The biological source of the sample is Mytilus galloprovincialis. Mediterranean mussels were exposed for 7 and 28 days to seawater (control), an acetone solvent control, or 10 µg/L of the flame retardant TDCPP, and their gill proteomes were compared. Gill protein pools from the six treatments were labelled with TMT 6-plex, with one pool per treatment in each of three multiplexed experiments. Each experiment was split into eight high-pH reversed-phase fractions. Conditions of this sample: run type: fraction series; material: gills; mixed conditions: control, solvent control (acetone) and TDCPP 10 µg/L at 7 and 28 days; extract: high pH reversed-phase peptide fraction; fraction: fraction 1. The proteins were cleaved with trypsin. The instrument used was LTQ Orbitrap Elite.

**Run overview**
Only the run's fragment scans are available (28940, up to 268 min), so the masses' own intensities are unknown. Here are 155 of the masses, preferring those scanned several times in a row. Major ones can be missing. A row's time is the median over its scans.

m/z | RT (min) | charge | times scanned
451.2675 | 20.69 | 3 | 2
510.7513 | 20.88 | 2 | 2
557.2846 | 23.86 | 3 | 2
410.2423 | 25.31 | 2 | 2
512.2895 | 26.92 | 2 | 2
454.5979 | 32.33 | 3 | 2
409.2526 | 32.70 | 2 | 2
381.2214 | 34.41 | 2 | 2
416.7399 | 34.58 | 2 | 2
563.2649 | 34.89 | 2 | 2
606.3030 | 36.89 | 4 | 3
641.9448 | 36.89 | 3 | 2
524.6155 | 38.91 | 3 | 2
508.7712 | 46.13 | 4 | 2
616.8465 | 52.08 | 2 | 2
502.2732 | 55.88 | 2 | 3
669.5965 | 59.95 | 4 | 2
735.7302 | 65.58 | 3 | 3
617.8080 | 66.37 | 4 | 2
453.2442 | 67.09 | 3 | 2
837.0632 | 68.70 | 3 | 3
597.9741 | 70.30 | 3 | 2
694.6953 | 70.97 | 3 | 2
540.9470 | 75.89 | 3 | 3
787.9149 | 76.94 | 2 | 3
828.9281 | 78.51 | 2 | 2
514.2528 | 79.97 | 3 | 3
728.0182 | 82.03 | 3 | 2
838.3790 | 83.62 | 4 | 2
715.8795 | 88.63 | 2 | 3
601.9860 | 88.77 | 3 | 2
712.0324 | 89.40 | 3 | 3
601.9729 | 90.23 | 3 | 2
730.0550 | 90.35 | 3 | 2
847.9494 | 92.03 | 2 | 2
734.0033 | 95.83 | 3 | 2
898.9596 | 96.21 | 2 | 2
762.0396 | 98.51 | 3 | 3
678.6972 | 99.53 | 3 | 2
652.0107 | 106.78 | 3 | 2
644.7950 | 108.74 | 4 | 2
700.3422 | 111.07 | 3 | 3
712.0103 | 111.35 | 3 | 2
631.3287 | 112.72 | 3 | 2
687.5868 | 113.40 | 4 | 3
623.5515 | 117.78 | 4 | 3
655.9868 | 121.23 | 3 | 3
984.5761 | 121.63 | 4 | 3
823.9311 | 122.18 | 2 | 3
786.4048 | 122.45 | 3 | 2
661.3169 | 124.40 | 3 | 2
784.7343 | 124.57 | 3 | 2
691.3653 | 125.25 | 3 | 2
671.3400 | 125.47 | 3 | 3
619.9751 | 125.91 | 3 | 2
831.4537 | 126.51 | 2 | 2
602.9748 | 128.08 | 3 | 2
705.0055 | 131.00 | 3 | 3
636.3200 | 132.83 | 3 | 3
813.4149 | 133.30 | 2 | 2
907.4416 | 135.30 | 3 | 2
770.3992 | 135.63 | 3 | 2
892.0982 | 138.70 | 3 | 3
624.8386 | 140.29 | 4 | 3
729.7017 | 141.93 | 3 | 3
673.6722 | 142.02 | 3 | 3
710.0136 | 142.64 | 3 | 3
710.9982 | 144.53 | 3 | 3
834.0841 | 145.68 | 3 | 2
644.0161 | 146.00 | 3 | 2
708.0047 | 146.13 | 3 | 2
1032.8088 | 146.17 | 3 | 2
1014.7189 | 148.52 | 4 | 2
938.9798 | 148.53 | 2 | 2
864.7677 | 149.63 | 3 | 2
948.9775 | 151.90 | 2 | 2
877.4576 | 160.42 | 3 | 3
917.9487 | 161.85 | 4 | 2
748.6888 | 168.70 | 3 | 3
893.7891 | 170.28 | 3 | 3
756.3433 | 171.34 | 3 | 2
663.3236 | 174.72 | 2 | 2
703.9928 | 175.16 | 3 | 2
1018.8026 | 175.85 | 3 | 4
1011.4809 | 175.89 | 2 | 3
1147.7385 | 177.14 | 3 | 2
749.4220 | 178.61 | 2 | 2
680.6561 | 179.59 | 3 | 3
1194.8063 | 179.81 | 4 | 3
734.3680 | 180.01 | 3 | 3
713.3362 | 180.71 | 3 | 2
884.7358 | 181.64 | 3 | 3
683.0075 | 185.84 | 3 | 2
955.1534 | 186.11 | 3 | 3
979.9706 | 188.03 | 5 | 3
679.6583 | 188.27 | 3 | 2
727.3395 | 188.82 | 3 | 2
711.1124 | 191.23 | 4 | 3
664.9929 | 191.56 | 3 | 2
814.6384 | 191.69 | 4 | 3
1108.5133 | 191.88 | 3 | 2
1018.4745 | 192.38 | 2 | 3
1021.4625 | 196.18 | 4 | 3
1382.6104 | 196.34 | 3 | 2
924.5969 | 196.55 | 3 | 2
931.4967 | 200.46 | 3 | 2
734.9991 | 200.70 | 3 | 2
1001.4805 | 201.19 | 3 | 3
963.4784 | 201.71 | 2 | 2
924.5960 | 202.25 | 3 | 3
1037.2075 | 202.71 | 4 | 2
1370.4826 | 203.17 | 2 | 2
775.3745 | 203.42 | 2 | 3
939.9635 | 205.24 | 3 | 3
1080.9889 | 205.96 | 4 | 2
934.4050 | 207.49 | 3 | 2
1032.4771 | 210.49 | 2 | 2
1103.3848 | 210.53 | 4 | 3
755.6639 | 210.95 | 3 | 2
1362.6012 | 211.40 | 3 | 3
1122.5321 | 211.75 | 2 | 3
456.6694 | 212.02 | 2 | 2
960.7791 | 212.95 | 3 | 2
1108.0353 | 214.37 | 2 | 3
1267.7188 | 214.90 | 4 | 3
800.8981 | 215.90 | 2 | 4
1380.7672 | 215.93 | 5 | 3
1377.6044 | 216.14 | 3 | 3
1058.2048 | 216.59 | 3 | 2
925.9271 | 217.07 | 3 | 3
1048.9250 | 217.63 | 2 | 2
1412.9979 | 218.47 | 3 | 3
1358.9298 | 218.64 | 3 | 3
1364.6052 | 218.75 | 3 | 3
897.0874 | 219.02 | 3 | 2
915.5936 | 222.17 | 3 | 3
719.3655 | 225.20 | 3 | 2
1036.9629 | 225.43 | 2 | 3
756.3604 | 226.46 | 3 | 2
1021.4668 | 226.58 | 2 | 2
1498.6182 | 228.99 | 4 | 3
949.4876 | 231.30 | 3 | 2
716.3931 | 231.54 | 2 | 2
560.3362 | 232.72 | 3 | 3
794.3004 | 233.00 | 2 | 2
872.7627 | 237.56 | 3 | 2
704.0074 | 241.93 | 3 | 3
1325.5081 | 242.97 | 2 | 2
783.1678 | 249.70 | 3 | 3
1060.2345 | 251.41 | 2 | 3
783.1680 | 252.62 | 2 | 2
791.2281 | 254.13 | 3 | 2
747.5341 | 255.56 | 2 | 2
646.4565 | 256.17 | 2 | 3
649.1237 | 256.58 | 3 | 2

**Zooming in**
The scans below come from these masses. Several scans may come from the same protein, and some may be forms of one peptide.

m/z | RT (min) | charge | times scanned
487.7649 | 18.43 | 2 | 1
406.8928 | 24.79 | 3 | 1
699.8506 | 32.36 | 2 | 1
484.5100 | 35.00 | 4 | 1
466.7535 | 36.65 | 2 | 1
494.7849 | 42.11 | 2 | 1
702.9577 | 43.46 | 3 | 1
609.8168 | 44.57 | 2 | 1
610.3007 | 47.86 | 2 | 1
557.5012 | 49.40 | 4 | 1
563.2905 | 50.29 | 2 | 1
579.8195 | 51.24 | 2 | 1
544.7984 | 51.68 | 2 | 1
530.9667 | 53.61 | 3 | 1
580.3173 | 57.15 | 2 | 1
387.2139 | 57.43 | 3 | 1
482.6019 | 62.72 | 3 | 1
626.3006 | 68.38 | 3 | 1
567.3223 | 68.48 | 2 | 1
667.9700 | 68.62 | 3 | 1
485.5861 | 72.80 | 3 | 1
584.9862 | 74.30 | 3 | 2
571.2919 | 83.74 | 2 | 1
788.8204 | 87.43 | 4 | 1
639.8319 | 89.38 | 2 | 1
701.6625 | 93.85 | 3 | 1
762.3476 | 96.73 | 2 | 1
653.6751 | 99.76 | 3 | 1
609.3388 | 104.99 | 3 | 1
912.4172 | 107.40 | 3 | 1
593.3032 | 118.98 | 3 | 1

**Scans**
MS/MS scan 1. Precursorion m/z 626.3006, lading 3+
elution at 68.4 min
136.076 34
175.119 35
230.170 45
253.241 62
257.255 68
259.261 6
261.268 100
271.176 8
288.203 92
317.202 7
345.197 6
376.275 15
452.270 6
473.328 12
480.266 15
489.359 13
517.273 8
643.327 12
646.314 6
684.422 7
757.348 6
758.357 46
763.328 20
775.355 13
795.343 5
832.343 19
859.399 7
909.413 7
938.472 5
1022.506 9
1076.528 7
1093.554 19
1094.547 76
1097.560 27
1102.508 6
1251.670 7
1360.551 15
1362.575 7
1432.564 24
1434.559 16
Matched peaks: 175.119 (y1 +R); 288.203 (y2 +I); 517.273 (y4 +ND); 646.314 (y5 +E); 775.355 (y6 +E); 317.202 (b1 +(+229.16)-S); 480.266 (b2 +Y); 643.327 (b3 +Y); 758.357 (b4 +D); 859.399 (b5 +T); 795.343 (b11++); 271.176 (y2-NH3); 757.348 (y6-H2O); 1102.508 (y9-NH3); 452.270 (a2); 136.076 (immonium Y); 230.170 (whole tag)
Possible identities:
  (+229.16)-SYYDTSREENDIR (0.99)

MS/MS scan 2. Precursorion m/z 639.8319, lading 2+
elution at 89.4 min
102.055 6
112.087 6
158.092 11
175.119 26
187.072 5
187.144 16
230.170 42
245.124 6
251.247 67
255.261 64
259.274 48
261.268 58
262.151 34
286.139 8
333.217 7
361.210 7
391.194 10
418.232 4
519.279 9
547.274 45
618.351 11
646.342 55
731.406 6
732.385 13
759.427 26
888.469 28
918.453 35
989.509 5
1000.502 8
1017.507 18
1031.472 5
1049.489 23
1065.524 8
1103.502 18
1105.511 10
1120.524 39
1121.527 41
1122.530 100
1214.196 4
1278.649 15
Matched peaks: 175.119 (y1 +R); 262.151 (y2 +S); 391.194 (y3 +E); 732.385 (y6 +VIE); 918.453 (y8 +GE); 361.210 (b1 +(+229.16)-M); 418.232 (b2 +G); 547.274 (b3 +E); 646.342 (b4 +V); 759.427 (b5 +I); 888.469 (b6 +E); 1017.507 (b7 +E); 158.092 (y1-NH3); 245.124 (y2-NH3); 333.217 (a1); 519.279 (a3); 618.351 (a4); 1278.649 (precursor); 286.139 (internal GEV); 102.055 (immonium E); 112.087 (immonium R-NH3); 230.170 (whole tag)
Possible identities:
  (+229.16)-MGEVIEESR (0.99)

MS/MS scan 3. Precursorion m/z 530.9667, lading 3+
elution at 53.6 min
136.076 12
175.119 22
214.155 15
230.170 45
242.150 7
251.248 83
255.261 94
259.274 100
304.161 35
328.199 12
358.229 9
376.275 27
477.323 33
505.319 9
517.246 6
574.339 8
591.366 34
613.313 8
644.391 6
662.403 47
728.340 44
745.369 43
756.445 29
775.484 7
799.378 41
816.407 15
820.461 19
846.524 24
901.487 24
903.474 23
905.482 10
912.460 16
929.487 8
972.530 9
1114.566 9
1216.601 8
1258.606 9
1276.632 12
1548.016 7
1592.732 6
Matched peaks: 376.275 (y1 +K(+229.16)); 477.323 (y2 +T); 591.366 (y3 +N); 662.403 (y4 +A); 775.484 (y5 +L); 846.524 (y6 +A); 745.369 (b4); 816.407 (b5 +A); 929.487 (b6 +L); 1114.566 (b8 +AN); 574.339 (y3-NH3); 644.391 (y4-H2O); 613.313 (b3-NH3); 728.340 (b4-NH3); 799.378 (b5-NH3); 912.460 (b6-NH3); 230.170 (whole tag)
Possible identities:
  (+229.16)-ERDDALANTK(+229.16) (0.98)

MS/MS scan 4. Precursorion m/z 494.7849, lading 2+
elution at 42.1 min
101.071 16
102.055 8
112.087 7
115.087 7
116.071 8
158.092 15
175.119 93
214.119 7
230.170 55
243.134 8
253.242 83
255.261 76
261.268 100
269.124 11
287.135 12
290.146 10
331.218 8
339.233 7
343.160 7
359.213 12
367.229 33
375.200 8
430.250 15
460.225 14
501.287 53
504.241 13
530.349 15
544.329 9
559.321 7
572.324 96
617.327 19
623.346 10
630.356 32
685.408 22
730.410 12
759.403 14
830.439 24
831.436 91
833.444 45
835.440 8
Matched peaks: 175.119 (y1 +R); 559.321 (y5); 630.356 (y6 +A); 359.213 (b1 +(+229.16)-E); 430.250 (b2 +A); 501.287 (b3 +A); 572.324 (b4 +A); 685.408 (b5 +I); 158.092 (y1-NH3); 287.135 (y2-NH3); 331.218 (a1); 544.329 (a4); 214.119 (internal AAA); 102.055 (immonium E); 112.087 (immonium R-NH3); 230.170 (whole tag)
Possible identities:
  (+229.16)-EAAAIER (0.99)

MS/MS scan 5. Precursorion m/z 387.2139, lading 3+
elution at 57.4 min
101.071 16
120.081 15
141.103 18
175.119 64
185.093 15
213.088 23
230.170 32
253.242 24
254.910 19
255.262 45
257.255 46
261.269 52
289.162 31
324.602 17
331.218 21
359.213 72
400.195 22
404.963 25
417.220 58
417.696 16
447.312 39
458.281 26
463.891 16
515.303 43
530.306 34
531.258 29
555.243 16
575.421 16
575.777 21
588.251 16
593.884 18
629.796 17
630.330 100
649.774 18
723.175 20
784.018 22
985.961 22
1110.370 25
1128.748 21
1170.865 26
Matched peaks: 175.119 (y1 +R); 289.162 (y2 +N); 417.220 (y3 +Q); 530.306 (y4 +L); 359.213 (b1 +(+229.16)-E); 458.281 (b2 +V); 515.303 (b3 +G); 630.330 (b4 +D); 400.195 (y3-NH3); 331.218 (a1); 101.071 (immonium Q); 230.170 (whole tag)
Possible identities:
  (+229.16)-EVGDLQNR (0.99)

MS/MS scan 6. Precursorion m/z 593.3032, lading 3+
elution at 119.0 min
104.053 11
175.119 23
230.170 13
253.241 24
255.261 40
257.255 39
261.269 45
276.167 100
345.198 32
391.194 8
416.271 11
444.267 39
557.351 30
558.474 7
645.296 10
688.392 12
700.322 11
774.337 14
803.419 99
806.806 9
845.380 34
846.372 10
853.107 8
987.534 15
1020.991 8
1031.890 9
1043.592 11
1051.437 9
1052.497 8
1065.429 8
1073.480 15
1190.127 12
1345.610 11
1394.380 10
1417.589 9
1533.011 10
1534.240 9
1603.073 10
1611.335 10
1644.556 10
Matched peaks: 175.119 (y1 +R); 276.167 (y2 +T); 391.194 (y3 +D); 345.198 (b1 +(+229.16)-D); 444.267 (b2 +V); 557.351 (b3 +I); 688.392 (b4 +M); 803.419 (b5 +D); 987.534 (b7 +IA); 645.296 (y5-NH3); 774.337 (y6-NH3); 845.380 (y7-NH3); 1073.480 (y9-NH3); 416.271 (a2); 104.053 (immonium M); 230.170 (whole tag)
Possible identities:
  (+229.16)-DVIMDIAEDRDTR (0.99)

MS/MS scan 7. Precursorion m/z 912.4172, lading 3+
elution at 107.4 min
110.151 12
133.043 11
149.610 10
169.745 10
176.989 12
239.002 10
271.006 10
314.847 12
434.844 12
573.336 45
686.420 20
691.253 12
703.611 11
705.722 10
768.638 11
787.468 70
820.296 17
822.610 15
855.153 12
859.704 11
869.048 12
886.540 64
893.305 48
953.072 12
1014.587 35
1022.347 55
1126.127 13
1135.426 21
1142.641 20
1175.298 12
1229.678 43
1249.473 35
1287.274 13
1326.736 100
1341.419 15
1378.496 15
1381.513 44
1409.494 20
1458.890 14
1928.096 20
Matched peaks: 573.336 (y5); 686.420 (y6 +I); 787.468 (y7 +T); 886.540 (y8 +V); 1014.587 (y9 +Q); 1142.641 (y10 +Q); 1229.678 (y11 +S); 1326.736 (y12 +P); 691.253 (b6); 893.305 (b8 +SD); 1022.347 (b9 +E); 1135.426 (b10 +L); 1249.473 (b11 +N); 1409.494 (b12 +C(+57.02)); 1381.513 (a12); 133.043 (immonium C(cam))
Possible identities:
  SDC(+57.02)RDGSDELNC(+57.02)PSQQVTISITPR (0.99)

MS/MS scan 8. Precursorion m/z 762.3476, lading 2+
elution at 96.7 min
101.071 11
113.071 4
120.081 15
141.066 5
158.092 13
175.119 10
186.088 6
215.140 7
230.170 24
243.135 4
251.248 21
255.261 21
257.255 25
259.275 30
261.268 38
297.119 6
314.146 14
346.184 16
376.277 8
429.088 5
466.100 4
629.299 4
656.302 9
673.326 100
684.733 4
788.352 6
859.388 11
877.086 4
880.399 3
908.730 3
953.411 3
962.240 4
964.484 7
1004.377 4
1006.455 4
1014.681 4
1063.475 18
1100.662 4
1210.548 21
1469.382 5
Matched peaks: 175.119 (y1 +R); 346.184 (y3 +GN); 673.326 (y6 +PTE); 788.352 (y7 +D); 859.388 (y8 +A); 1006.455 (y9 +F); 1063.475 (y10 +G); 1210.548 (y11 +F); 186.088 (b2 +NA); 314.146 (b3 +Q); 656.302 (y6-NH3); 297.119 (b3-NH3); 158.092 (a2); 101.071 (immonium Q); 120.081 (immonium F)
Possible identities:
  NAQFGFADPTEGNR (0.99)

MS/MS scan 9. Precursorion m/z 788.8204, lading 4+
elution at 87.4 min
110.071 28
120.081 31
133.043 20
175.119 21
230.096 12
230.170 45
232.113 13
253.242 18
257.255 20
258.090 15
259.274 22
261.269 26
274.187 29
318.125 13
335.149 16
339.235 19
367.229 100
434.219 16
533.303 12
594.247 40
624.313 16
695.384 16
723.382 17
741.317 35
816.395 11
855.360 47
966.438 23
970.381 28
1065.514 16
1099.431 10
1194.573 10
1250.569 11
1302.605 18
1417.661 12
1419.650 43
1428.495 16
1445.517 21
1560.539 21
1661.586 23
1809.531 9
Matched peaks: 175.119 (y1 +R); 335.149 (y2 +C(+57.02)); 434.219 (y3 +V); 594.247 (y4 +C(+57.02)); 741.317 (y5 +F); 855.360 (y6 +N); 970.381 (y7 +D); 1099.431 (y8 +E); 1445.517 (y11 +GEC(+57.02)); 1560.539 (y12 +N(+0.98)); 1661.586 (y13 +T); 367.229 (b1 +(+229.16)-H); 624.313 (b3 +PC(+57.02)); 723.382 (b4 +V); 1194.573 (b8); 318.125 (y2-NH3); 1428.495 (y11-NH3); 339.235 (a1); 695.384 (a4); 230.096 (internal PC(+57.02)-CO); 258.090 (internal PC(+57.02)); 110.071 (immonium H); 120.081 (immonium F); 133.043 (immonium C(cam)); 230.170 (whole tag)
Possible identities:
  (+229.16)-HPC(+57.02)VINDEC(+57.02)HTN(+0.98)GEC(+57.02)EDNFC(+57.02)VC(+57.02)R (0.90)

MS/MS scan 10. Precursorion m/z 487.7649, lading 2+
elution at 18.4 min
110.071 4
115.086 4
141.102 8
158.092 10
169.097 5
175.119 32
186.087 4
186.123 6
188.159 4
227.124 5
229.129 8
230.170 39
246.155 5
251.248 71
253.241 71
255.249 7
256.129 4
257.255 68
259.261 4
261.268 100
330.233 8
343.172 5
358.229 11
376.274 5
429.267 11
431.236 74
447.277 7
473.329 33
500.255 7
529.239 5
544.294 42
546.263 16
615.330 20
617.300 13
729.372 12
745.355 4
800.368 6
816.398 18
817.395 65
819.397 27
Matched peaks: 175.119 (y1 +R); 246.155 (y2 +A); 431.236 (y4 +AN); 546.263 (y5 +N(+0.98)); 617.300 (y6 +A); 358.229 (b1 +(+229.16)-Q); 429.267 (b2 +A); 544.294 (b3 +N(+0.98)); 615.330 (b4 +A); 729.372 (b5 +N); 158.092 (y1-NH3); 229.129 (y2-NH3); 343.172 (y3-NH3); 529.239 (y5-NH3); 330.233 (a1); 230.170 (whole tag)
Possible identities:
  (+229.16)-QAN(+0.98)ANAR (0.99)

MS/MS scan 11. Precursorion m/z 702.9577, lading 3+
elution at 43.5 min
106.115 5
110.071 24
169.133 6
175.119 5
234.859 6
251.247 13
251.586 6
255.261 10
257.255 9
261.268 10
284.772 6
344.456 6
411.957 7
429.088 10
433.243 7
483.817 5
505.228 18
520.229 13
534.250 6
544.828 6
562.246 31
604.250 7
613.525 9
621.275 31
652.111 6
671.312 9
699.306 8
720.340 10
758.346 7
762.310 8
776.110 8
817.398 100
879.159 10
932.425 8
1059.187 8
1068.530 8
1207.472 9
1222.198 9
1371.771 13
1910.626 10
Matched peaks: 175.119 (y1 +R); 520.229 (y4 +GQC(+57.02)); 621.275 (y5 +T); 720.340 (y6 +V); 817.398 (y7 +P); 932.425 (y8 +D); 1207.472 (y10 +DC(+57.02)); 604.250 (y10++); 505.228 (b2 +(+229.16)-C(+57.02)N(+0.98)); 562.246 (b3 +G); 699.306 (b4 +H); 534.250 (a3); 671.312 (a4); 110.071 (immonium H)
Possible identities:
  (+229.16)-C(+57.02)N(+0.98)GHSNDC(+57.02)DPVTGQC(+57.02)R (0.99)

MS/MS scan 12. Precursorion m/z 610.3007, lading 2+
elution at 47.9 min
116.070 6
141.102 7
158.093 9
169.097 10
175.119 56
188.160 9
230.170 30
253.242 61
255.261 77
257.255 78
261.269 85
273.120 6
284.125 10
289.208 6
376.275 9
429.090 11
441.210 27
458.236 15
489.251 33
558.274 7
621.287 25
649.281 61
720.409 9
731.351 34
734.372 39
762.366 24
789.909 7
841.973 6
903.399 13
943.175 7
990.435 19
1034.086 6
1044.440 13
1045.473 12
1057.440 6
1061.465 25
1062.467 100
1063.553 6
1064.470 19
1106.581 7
Matched peaks: 175.119 (y1 +R); 458.236 (y4 +PAD); 731.351 (y6 +C(+57.02)I); 903.399 (y8 +GD); 489.251 (b3 +(+229.16)-SGD); 649.281 (b4 +C(+57.02)); 762.366 (b5 +I); 1045.473 (b8 +PAD); 158.093 (y1-NH3); 273.120 (y2-NH3); 441.210 (y4-NH3); 289.208 (a1); 621.287 (a4); 734.372 (a5); 284.125 (internal PAD); 230.170 (whole tag)
Possible identities:
  (+229.16)-SGDC(+57.02)IPADR (0.98)

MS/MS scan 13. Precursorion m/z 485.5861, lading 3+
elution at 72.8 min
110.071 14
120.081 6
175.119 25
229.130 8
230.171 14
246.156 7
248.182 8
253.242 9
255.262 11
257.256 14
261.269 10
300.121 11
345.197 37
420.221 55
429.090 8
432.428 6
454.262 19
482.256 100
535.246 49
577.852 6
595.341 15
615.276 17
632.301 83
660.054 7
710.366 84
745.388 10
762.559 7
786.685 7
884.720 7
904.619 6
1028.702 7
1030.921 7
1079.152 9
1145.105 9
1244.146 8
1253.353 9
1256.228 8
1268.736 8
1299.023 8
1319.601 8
Matched peaks: 175.119 (y1 +R); 246.156 (y2 +A); 420.221 (y4 +SS); 535.246 (y5 +D); 632.301 (y6 +P); 745.388 (y7 +I); 345.197 (b1 +(+229.16)-D); 482.256 (b2 +H); 595.341 (b3 +L); 710.366 (b4 +D); 229.130 (y2-NH3); 615.276 (y6-NH3); 454.262 (a2); 300.121 (internal PDS); 110.071 (immonium H); 230.171 (whole tag)
Possible identities:
  (+229.16)-DHLDIPDSSAR (0.99)

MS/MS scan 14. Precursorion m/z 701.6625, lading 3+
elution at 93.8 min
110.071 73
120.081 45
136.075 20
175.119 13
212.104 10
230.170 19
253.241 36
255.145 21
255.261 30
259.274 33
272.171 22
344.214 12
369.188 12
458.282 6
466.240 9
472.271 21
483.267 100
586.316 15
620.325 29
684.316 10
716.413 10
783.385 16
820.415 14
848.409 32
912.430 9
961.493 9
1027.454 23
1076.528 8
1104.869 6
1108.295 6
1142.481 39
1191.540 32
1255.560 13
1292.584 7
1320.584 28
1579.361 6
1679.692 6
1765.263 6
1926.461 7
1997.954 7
Matched peaks: 175.119 (y1 +R); 272.171 (y2 +P); 483.267 (y4 +PN); 620.325 (y5 +H); 783.385 (y6 +Y); 912.430 (y7 +E); 1027.454 (y8 +D); 1142.481 (y9 +D); 1255.560 (y10 +L); 344.214 (b1 +(+229.16)-N); 472.271 (b2 +Q); 586.316 (b3 +N); 848.409 (b5 +DF); 961.493 (b6 +L); 1076.528 (b7 +D); 1191.540 (b8 +D); 1320.584 (b9 +E); 255.145 (y2-NH3); 369.188 (y3-NH3); 466.240 (y4-NH3); 684.316 (b4-NH3); 820.415 (a5); 212.104 (internal PN); 110.071 (immonium H); 120.081 (immonium F); 136.075 (immonium Y); 230.170 (whole tag)
Possible identities:
  (+229.16)-NQNDFLDDEYHPNPR (0.99)

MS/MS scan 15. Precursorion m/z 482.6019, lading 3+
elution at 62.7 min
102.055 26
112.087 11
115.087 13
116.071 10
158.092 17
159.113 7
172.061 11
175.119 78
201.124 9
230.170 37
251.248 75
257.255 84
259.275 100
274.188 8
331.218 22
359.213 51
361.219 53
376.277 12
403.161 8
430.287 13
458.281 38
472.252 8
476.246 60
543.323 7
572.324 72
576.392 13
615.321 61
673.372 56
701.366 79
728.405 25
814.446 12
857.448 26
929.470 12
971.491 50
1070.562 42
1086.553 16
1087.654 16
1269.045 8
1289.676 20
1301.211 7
Matched peaks: 175.119 (y1 +R); 274.188 (y2 +V); 361.219 (y3 +S); 476.246 (y4 +D); 359.213 (b1 +(+229.16)-E); 458.281 (b2 +V); 572.324 (b3 +N); 701.366 (b4 +E); 814.446 (b5 +I); 158.092 (y1-NH3); 615.321 (y5-NH3); 728.405 (y6-NH3); 857.448 (y7-NH3); 971.491 (y8-NH3); 1070.562 (y9-NH3); 331.218 (a1); 430.287 (a2); 673.372 (a4); 472.252 (internal IRDS); 102.055 (immonium E); 112.087 (immonium R-NH3); 230.170 (whole tag)
Possible identities:
  (+229.16)-EVNEIRDSVR (0.99)

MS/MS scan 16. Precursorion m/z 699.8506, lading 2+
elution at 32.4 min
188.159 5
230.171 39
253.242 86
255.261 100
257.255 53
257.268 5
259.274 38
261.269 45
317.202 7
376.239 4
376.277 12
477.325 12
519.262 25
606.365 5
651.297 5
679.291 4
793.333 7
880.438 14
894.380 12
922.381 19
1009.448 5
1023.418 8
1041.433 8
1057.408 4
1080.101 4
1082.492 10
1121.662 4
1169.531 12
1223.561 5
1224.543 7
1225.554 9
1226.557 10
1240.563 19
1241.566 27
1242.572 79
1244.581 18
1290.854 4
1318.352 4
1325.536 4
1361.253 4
Matched peaks: 376.277 (y1 +K(+229.16)); 477.325 (y2 +T); 606.365 (y3 +E); 880.438 (y5 +C(+57.02)N); 1082.492 (y7 +SD); 317.202 (b1 +(+229.16)-S); 519.262 (b3 +SD); 679.291 (b4 +C(+57.02)); 793.333 (b5 +N); 922.381 (b6 +E); 1023.418 (b7 +T); 376.239 (a2); 651.297 (a4); 894.380 (a6); 230.171 (whole tag)
Possible identities:
  (+229.16)-SSDC(+57.02)NETK(+229.16) (0.99)

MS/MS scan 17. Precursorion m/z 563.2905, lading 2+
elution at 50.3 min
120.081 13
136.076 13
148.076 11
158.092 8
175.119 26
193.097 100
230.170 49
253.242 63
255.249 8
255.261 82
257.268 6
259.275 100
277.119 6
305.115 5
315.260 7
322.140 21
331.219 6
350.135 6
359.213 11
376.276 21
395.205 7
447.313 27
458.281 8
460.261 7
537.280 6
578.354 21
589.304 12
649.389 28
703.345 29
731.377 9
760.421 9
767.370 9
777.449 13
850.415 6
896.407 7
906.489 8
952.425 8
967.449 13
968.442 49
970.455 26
Matched peaks: 175.119 (y1 +R); 537.280 (y4 +NFT); 767.370 (y6 +TE); 359.213 (b1 +(+229.16)-E); 460.261 (b2 +T); 589.304 (b3 +E); 703.345 (b4 +N); 850.415 (b5 +F); 158.092 (y1-NH3); 331.219 (a1); 120.081 (immonium F); 230.170 (whole tag)
Possible identities:
  (+229.16)-ETENFTR (0.99)

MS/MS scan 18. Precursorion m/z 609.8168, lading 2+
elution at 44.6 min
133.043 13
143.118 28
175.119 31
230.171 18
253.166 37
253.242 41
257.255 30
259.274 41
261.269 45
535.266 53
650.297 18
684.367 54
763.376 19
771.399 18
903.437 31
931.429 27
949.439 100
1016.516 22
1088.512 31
Matched peaks: 175.119 (y1 +R); 535.266 (y4 +SC(+57.02)L); 650.297 (y5 +D); 763.376 (y6 +I); 949.439 (y8 +GE); 684.367 (b6); 771.399 (b7 +S); 931.429 (b8 +C(+57.02)); 1088.512 (y9-NH3); 253.166 (b2-NH3); 903.437 (a8); 133.043 (immonium C(cam))
Possible identities:
  LRGEIDSC(+57.02)LR (0.99)

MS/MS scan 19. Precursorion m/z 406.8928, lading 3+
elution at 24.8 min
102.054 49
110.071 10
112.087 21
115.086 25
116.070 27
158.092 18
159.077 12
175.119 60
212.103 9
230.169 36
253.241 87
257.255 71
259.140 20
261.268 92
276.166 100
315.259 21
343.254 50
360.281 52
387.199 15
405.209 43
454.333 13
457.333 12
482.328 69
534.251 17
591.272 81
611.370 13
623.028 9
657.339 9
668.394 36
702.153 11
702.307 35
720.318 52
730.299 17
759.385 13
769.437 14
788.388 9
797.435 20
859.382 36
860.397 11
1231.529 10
Matched peaks: 175.119 (y1 +R); 276.166 (y2 +T); 405.209 (y3 +E); 534.251 (y4 +E); 591.272 (y5 +G); 720.318 (y6 +E); 343.254 (b1 +(+229.16)-I); 158.092 (y1-NH3); 259.140 (y2-NH3); 387.199 (y3-H2O); 702.307 (y6-H2O); 859.382 (y7-NH3); 482.328 (b2-NH3); 611.370 (b3-NH3); 668.394 (b4-NH3); 797.435 (b5-NH3); 315.259 (a1); 102.054 (immonium E); 112.087 (immonium R-NH3); 230.169 (whole tag)
Possible identities:
  (+229.16)-IREGEETR (0.99)

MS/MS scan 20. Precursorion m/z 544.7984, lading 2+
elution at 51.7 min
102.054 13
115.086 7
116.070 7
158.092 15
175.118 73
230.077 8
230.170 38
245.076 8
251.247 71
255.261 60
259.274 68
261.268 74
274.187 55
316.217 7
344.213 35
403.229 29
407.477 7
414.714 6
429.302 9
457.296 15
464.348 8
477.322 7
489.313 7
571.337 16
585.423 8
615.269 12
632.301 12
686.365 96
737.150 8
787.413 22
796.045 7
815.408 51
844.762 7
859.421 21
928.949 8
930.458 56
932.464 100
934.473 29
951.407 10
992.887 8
Matched peaks: 175.118 (y1 +R); 274.187 (y2 +V); 403.229 (y3 +E); 632.301 (y5 +ND); 344.213 (b1 +(+229.16)-N); 457.296 (b2 +I); 571.337 (b3 +N); 686.365 (b4 +D); 815.408 (b5 +E); 158.092 (y1-NH3); 615.269 (y5-NH3); 316.217 (a1); 429.302 (a2); 787.413 (a5); 102.054 (immonium E); 230.170 (whole tag)
Possible identities:
  (+229.16)-NINDEVR (0.99)

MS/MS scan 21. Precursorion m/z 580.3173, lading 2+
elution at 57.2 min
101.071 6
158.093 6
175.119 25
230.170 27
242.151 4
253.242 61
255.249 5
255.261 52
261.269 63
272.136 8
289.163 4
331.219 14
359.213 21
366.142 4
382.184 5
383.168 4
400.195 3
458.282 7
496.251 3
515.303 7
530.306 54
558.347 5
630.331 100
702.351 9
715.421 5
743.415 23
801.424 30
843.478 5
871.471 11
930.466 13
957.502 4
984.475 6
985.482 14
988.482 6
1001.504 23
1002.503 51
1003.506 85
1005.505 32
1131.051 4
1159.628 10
Same neutral mass as scan 5, in a different charge state and at about the same time. Recurring here: scan 5's b1, b2, b3, b4, y1, y2 and y4.
Matched peaks: 175.119 (y1 +R); 289.163 (y2 +N); 530.306 (y4 +LQ); 702.351 (y6 +GD); 801.424 (y7 +V); 359.213 (b1 +(+229.16)-E); 458.282 (b2 +V); 515.303 (b3 +G); 630.331 (b4 +D); 743.415 (b5 +L); 871.471 (b6 +Q); 158.093 (y1-NH3); 272.136 (y2-NH3); 400.195 (y3-NH3); 331.219 (a1); 715.421 (a5); 843.478 (a6); 1159.628 (precursor); 101.071 (immonium Q); 230.170 (whole tag)
Possible identities:
  (+229.16)-EVGDLQNR (0.99)

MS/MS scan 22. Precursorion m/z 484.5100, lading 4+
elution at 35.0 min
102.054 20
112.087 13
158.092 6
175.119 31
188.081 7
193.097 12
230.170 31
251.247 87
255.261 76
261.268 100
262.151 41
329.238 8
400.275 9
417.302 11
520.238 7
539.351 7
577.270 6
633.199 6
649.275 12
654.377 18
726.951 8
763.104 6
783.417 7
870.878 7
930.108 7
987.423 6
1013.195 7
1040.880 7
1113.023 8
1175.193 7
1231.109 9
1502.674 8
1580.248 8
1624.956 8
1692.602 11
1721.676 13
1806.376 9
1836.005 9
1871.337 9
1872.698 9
Matched peaks: 175.119 (y1 +R); 262.151 (y2 +S); 520.238 (y4 +EE); 649.275 (y5 +E); 329.238 (b1 +(+229.16)-V); 400.275 (b2 +A); 158.092 (y1-NH3); 539.351 (b3-NH3); 654.377 (b4-NH3); 783.417 (b5-NH3); 102.054 (immonium E); 112.087 (immonium R-NH3); 230.170 (whole tag)
Possible identities:
  (+229.16)-VARDEEK(+229.16)EEESR (0.95)

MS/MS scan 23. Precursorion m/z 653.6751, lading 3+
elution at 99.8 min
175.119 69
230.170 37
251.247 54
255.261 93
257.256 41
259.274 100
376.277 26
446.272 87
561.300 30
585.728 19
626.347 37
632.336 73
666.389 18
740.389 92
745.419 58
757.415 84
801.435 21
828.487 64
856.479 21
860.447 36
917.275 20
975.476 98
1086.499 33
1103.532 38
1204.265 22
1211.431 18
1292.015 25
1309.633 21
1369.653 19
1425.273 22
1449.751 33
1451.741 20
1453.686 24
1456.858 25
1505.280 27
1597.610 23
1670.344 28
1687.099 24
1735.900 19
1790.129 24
Matched peaks: 175.119 (y1 +R); 446.272 (y4 +SLA); 561.300 (y5 +D); 632.336 (y6 +A); 745.419 (y7 +L); 860.447 (y8 +D); 975.476 (y9 +D); 1103.532 (y10 +Q); 757.415 (b5); 856.479 (b6 +V); 1086.499 (y10-NH3); 626.347 (b4-NH3); 740.389 (b5-NH3); 828.487 (a6); 230.170 (whole tag)
Possible identities:
  (+229.16)-RGAENVQDDLADSLAR (0.99)

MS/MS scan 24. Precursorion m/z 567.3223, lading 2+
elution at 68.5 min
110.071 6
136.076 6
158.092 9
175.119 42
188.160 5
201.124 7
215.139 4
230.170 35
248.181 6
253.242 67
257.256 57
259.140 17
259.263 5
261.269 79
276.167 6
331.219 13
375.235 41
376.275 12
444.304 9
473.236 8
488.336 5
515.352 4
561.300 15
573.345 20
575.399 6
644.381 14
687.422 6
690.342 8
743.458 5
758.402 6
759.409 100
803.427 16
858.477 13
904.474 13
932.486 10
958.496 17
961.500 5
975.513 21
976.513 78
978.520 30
Matched peaks: 175.119 (y1 +R); 276.167 (y2 +T); 375.235 (y3 +V); 561.300 (y5 +AD); 690.342 (y6 +E); 803.427 (y7 +I); 331.219 (b1 +(+229.16)-T); 444.304 (b2 +I); 573.345 (b3 +E); 644.381 (b4 +A); 759.409 (b5 +D); 858.477 (b6 +V); 158.092 (y1-NH3); 259.140 (y2-NH3); 473.236 (y4-NH3); 201.124 (internal VT); 230.170 (whole tag)
Possible identities:
  (+229.16)-TIEADVTR (0.99)

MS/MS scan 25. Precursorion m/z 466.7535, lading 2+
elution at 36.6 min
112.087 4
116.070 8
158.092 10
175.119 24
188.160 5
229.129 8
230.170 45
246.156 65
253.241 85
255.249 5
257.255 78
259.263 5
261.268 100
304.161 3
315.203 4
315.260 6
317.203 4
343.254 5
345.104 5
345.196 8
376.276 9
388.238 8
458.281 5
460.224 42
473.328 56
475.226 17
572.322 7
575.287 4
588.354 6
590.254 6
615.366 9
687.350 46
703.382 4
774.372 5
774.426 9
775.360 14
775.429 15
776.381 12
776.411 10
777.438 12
Matched peaks: 175.119 (y1 +R); 246.156 (y2 +A); 475.226 (y5 +GGD); 590.254 (y6 +D); 343.254 (b1 +(+229.16)-I); 458.281 (b2 +D); 572.322 (b4 +GG); 687.350 (b5 +D); 158.092 (y1-NH3); 229.129 (y2-NH3); 315.260 (a1); 345.104 (internal DGGD); 112.087 (immonium R-NH3); 230.170 (whole tag)
Possible identities:
  (+229.16)-IDGGDAR (0.75)

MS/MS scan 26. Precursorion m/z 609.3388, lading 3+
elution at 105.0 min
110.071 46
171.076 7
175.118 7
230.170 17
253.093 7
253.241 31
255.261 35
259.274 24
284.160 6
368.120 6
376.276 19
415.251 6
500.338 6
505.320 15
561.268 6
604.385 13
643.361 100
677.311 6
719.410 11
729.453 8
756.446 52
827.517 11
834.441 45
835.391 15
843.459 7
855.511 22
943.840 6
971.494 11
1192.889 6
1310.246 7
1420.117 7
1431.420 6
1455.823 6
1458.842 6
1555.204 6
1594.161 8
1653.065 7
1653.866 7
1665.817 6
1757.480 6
Matched peaks: 376.276 (y1 +K(+229.16)); 505.320 (y2 +E); 604.385 (y3 +V); 719.410 (y4 +D); 834.441 (y5 +D); 971.494 (y6 +H); 415.251 (b2 +(+229.16)-QG); 643.361 (b4 +ID); 756.446 (b5 +L); 855.511 (b6 +V); 500.338 (a3); 827.517 (a6); 253.093 (internal HD); 368.120 (internal HDD); 110.071 (immonium H); 230.170 (whole tag)
Possible identities:
  (+229.16)-QGIDLVHDDVEK(+229.16) (0.99)

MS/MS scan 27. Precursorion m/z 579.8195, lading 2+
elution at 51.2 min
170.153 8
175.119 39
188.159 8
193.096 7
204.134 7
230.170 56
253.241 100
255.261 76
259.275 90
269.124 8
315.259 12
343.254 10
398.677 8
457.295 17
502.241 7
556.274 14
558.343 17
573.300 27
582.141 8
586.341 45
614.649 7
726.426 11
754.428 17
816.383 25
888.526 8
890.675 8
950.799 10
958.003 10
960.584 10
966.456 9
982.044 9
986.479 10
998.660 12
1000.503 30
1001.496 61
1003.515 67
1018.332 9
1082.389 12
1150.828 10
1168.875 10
Matched peaks: 175.119 (y1 +R); 573.300 (y5); 816.383 (y7 +NE); 343.254 (b1 +(+229.16)-L); 457.295 (b2 +N); 586.341 (b3 +E); 754.428 (b5 +PA); 556.274 (y5-NH3); 315.259 (a1); 558.343 (a3); 230.170 (whole tag)
Possible identities:
  (+229.16)-LNEPATER (0.95)

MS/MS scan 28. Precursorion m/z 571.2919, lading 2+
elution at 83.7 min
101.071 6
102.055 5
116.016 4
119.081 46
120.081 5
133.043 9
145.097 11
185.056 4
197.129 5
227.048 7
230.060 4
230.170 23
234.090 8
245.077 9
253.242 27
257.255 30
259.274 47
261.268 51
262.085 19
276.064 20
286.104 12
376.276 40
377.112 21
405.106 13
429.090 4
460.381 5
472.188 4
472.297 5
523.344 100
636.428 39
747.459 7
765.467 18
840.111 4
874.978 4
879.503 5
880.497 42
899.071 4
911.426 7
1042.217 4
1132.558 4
Matched peaks: 376.276 (y1 +K(+229.16)); 523.344 (y2 +F); 636.428 (y3 +I); 765.467 (y4 +E); 880.497 (y5 +D); 262.085 (b2 +TC(+57.02)); 377.112 (b3 +D); 747.459 (y4-H2O); 234.090 (a2); 245.077 (internal DE); 276.064 (internal C(+57.02)D); 405.106 (internal C(+57.02)DE); 102.055 (immonium E); 120.081 (immonium F); 133.043 (immonium C(cam)); 230.170 (whole tag)
Possible identities:
  TC(+57.02)DEIFK(+229.16) (0.99)

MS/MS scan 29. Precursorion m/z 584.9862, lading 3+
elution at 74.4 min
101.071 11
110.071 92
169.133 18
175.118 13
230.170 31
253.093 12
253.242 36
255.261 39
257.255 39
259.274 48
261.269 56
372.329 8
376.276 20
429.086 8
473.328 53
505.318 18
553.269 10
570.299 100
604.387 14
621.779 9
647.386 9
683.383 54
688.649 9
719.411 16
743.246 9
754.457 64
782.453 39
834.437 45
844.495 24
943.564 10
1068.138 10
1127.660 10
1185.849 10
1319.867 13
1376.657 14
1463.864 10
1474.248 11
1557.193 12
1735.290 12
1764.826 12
Compared with scan 26, the neutral mass is about 73.06 Da lighter. Shared peaks include scan 26's y1, y2, y3, y4 and y5. Moved by the same mass: scan 26's b4 to 570.299 (b5 here), b5 to 683.383 (b6 here), b6 to 782.453 (b7 here).
Matched peaks: 376.276 (y1 +K(+229.16)); 505.318 (y2 +E); 604.387 (y3 +V); 719.411 (y4 +D); 834.437 (y5 +D); 570.299 (b5); 683.383 (b6 +L); 782.453 (b7 +V); 553.269 (b5-NH3); 754.457 (a7); 101.071 (immonium Q); 110.071 (immonium H); 230.170 (whole tag)
Possible identities:
  RQGIDLVHDDVEK(+229.16) (0.99)

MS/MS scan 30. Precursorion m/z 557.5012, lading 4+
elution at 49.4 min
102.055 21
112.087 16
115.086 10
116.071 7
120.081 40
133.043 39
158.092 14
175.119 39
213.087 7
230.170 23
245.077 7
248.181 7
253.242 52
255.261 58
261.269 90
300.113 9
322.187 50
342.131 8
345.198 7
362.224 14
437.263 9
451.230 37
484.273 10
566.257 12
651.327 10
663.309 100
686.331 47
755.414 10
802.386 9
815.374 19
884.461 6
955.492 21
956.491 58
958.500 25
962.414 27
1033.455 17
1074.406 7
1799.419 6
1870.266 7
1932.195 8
Matched peaks: 175.119 (y1 +R); 322.187 (y2 +F); 451.230 (y3 +E); 566.257 (y4 +D); 663.309 (y5 +P); 345.198 (b1 +(+229.16)-D); 158.092 (y1-NH3); 802.386 (y6-NH3); 962.414 (y7-NH3); 1033.455 (y8-NH3); 484.273 (b2-NH3); 686.331 (b4-NH3); 815.374 (b5-NH3); 213.087 (internal PD); 245.077 (internal DE); 342.131 (internal PDE); 102.055 (immonium E); 112.087 (immonium R-NH3); 120.081 (immonium F); 133.043 (immonium C(cam)); 230.170 (whole tag)
Possible identities:
  (+229.16)-DRSDEANC(+57.02)AC(+57.02)RPDEFR (0.90)

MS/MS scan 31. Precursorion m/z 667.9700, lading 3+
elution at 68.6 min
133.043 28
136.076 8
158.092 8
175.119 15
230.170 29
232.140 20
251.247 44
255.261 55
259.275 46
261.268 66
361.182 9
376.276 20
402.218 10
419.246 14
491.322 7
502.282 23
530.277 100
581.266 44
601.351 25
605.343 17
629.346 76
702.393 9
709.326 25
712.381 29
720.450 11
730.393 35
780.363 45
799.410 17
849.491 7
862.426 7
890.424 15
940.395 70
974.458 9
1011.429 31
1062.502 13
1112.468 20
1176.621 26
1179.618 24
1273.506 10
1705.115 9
Matched peaks: 175.119 (y1 +R); 232.140 (y2 +G); 361.182 (y3 +E); 581.266 (y5 +GY); 709.326 (y6 +Q); 780.363 (y7 +A); 940.395 (y8 +C(+57.02)); 1011.429 (y9 +A); 1112.468 (y10 +T); 402.218 (b2 +(+229.16)-DG); 530.277 (b3 +Q); 629.346 (b4 +V); 730.393 (b5 +T); 890.424 (b6 +C(+57.02)); 1062.502 (b8 +TA); 158.092 (y1-NH3); 712.381 (b5-H2O); 502.282 (a3); 601.351 (a4); 702.393 (a5); 862.426 (a6); 133.043 (immonium C(cam)); 136.076 (immonium Y); 230.170 (whole tag)
Possible identities:
  (+229.16)-DGQVTC(+57.02)TAC(+57.02)AQGYEGR (0.99)

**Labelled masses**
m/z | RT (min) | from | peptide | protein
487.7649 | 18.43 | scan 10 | (+229.16)-QAN(+0.98)ANAR | RIB43A-like with coiled-coils protein 2 (A0A8B6FBZ7)
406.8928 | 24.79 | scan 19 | (+229.16)-IREGEETR | Rootletin (A0A8B6DTX0)
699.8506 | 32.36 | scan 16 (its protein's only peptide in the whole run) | (+229.16)-SSDC(+57.02)NETK(+229.16) | Serine protease D (A0A0H3W705) (rests on one peptide)
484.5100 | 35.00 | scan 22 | (+229.16)-VARDEEK(+229.16)EEESR | Rootletin (A0A8B6DTX0)
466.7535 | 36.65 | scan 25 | (+229.16)-IDGGDAR (uncertain) | Protocadherin Fat 4 (A0A8B6FW24), if the peptide is right
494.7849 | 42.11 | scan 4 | (+229.16)-EAAAIER | RIB43A-like with coiled-coils protein 2 (A0A8B6FBZ7)
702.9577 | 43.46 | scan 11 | (+229.16)-C(+57.02)N(+0.98)GHSNDC(+57.02)DPVTGQC(+57.02)R | Heparan sulfate proteoglycan 2 (Perlecan) (A0A8B6H9R0)
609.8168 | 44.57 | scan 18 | LRGEIDSC(+57.02)LR | Tektin (A0A8B6HQ37)
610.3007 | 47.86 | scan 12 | (+229.16)-SGDC(+57.02)IPADR | Heparan sulfate proteoglycan 2 (Perlecan) (A0A8B6H9R0)
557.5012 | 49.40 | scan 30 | (+229.16)-DRSDEANC(+57.02)AC(+57.02)RPDEFR | Heparan sulfate proteoglycan 2 (Perlecan) (A0A8B6H9R0)
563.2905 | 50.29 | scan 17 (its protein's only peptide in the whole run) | (+229.16)-ETENFTR | DZIP3-like HEPN domain-containing protein (A0A8B6H7Y4) (rests on one peptide)
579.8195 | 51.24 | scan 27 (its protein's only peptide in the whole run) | (+229.16)-LNEPATER | Ankyrin repeat domain-containing protein 45 (A0A8B6HC94) (rests on one peptide)
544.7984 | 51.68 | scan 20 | (+229.16)-NINDEVR | Rootletin (A0A8B6DTX0)
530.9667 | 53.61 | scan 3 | (+229.16)-ERDDALANTK(+229.16) | Rootletin (A0A8B6DTX0)
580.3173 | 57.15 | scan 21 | (+229.16)-EVGDLQNR | Rootletin (A0A8B6DTX0)
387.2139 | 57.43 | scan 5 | (+229.16)-EVGDLQNR | Rootletin (A0A8B6DTX0)
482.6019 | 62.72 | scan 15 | (+229.16)-EVNEIRDSVR | Tektin (A0A8B6HQ37)
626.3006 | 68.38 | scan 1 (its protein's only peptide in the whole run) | (+229.16)-SYYDTSREENDIR | Uncharacterized protein (A0A8B6CEW4) (rests on one peptide)
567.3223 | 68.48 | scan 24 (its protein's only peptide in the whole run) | (+229.16)-TIEADVTR | Protein kinase domain-containing protein (A0A8B6DPF9) (rests on one peptide)
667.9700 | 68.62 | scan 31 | (+229.16)-DGQVTC(+57.02)TAC(+57.02)AQGYEGR | Heparan sulfate proteoglycan 2 (Perlecan) (A0A8B6H9R0)
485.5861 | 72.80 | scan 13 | (+229.16)-DHLDIPDSSAR | a variant or close relative of RING-type E3 ubiquitin transferase (A0A8B6ES16)
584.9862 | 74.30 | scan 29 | RQGIDLVHDDVEK(+229.16) | Tektin (A0A8B6HQ37)
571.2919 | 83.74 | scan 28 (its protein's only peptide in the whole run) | TC(+57.02)DEIFK(+229.16) | Fibrillin 1 (A0A8B6FCU4) (rests on one peptide)
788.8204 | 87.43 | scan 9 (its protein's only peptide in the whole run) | (+229.16)-HPC(+57.02)VINDEC(+57.02)HTN(+0.98)GEC(+57.02)EDNFC(+57.02)VC(+57.02)R | Fibrillin 1 (A0A8B6FCU4) (rests on one peptide)
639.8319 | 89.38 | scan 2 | (+229.16)-MGEVIEESR | Rootletin (A0A8B6DTX0)
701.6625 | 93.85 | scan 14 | (+229.16)-NQNDFLDDEYHPNPR | G8 domain-containing protein (A0A8B6BGH7)
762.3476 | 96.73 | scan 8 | NAQFGFADPTEGNR | G8 domain-containing protein (A0A8B6BGH7)
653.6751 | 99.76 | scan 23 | (+229.16)-RGAENVQDDLADSLAR | RING-type E3 ubiquitin transferase (A0A8B6ES16)
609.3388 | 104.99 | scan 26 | (+229.16)-QGIDLVHDDVEK(+229.16) | Tektin (A0A8B6HQ37)
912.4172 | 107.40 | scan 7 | SDC(+57.02)RDGSDELNC(+57.02)PSQQVTISITPR | Heparan sulfate proteoglycan 2 (Perlecan) (A0A8B6H9R0)
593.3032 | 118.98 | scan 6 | (+229.16)-DVIMDIAEDRDTR | Heparan sulfate proteoglycan 2 (Perlecan) (A0A8B6H9R0)

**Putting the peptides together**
- Scans 2, 3, 5, 19, 20, 21 and 22: 6 peptides of Rootletin (MGAL_10B030738, A0A8B6DTX0). These scans cover residues 1223-1230, 1243-1249, 1341-1360, 1391-1399 and 1584-1593 of its 1630 residues.
- Scans 4 and 10: 2 peptides of RIB43A-like with coiled-coils protein 2 (MGAL_10B031858, A0A8B6FBZ7). These scans cover residues 12-18 and 313-319 of its 379 residues.
- Scans 6, 7, 11, 12, 30 and 31: 6 peptides of Heparan sulfate proteoglycan 2 (Perlecan) (MGAL_10B082162, A0A8B6H9R0). These scans cover residues 513-528, 810-818, 824-847, 1422-1437, 1491-1506 and 1766-1778 of its 2284 residues.
- Scans 8 and 14: 2 peptides of G8 domain-containing protein (MGAL_10B015038, A0A8B6BGH7). These scans cover residues 787-800 and 1003-1017 of its 1107 residues.
- Scans 9 and 28: 2 peptides of Fibrillin 1 (MGAL_10B052405, A0A8B6FCU4). These scans cover residues 205-227 and 363-369 of its 641 residues.
- Scans 13 and 23: 2 peptides of RING-type E3 ubiquitin transferase (MGAL_10B066650, A0A8B6ES16) or of its close relatives.
- Scans 15, 18, 26 and 29: 4 peptides of Tektin (MGAL_10B037938, A0A8B6HQ37). These scans cover residues 199-211, 315-324 and 417-426 of its 489 residues.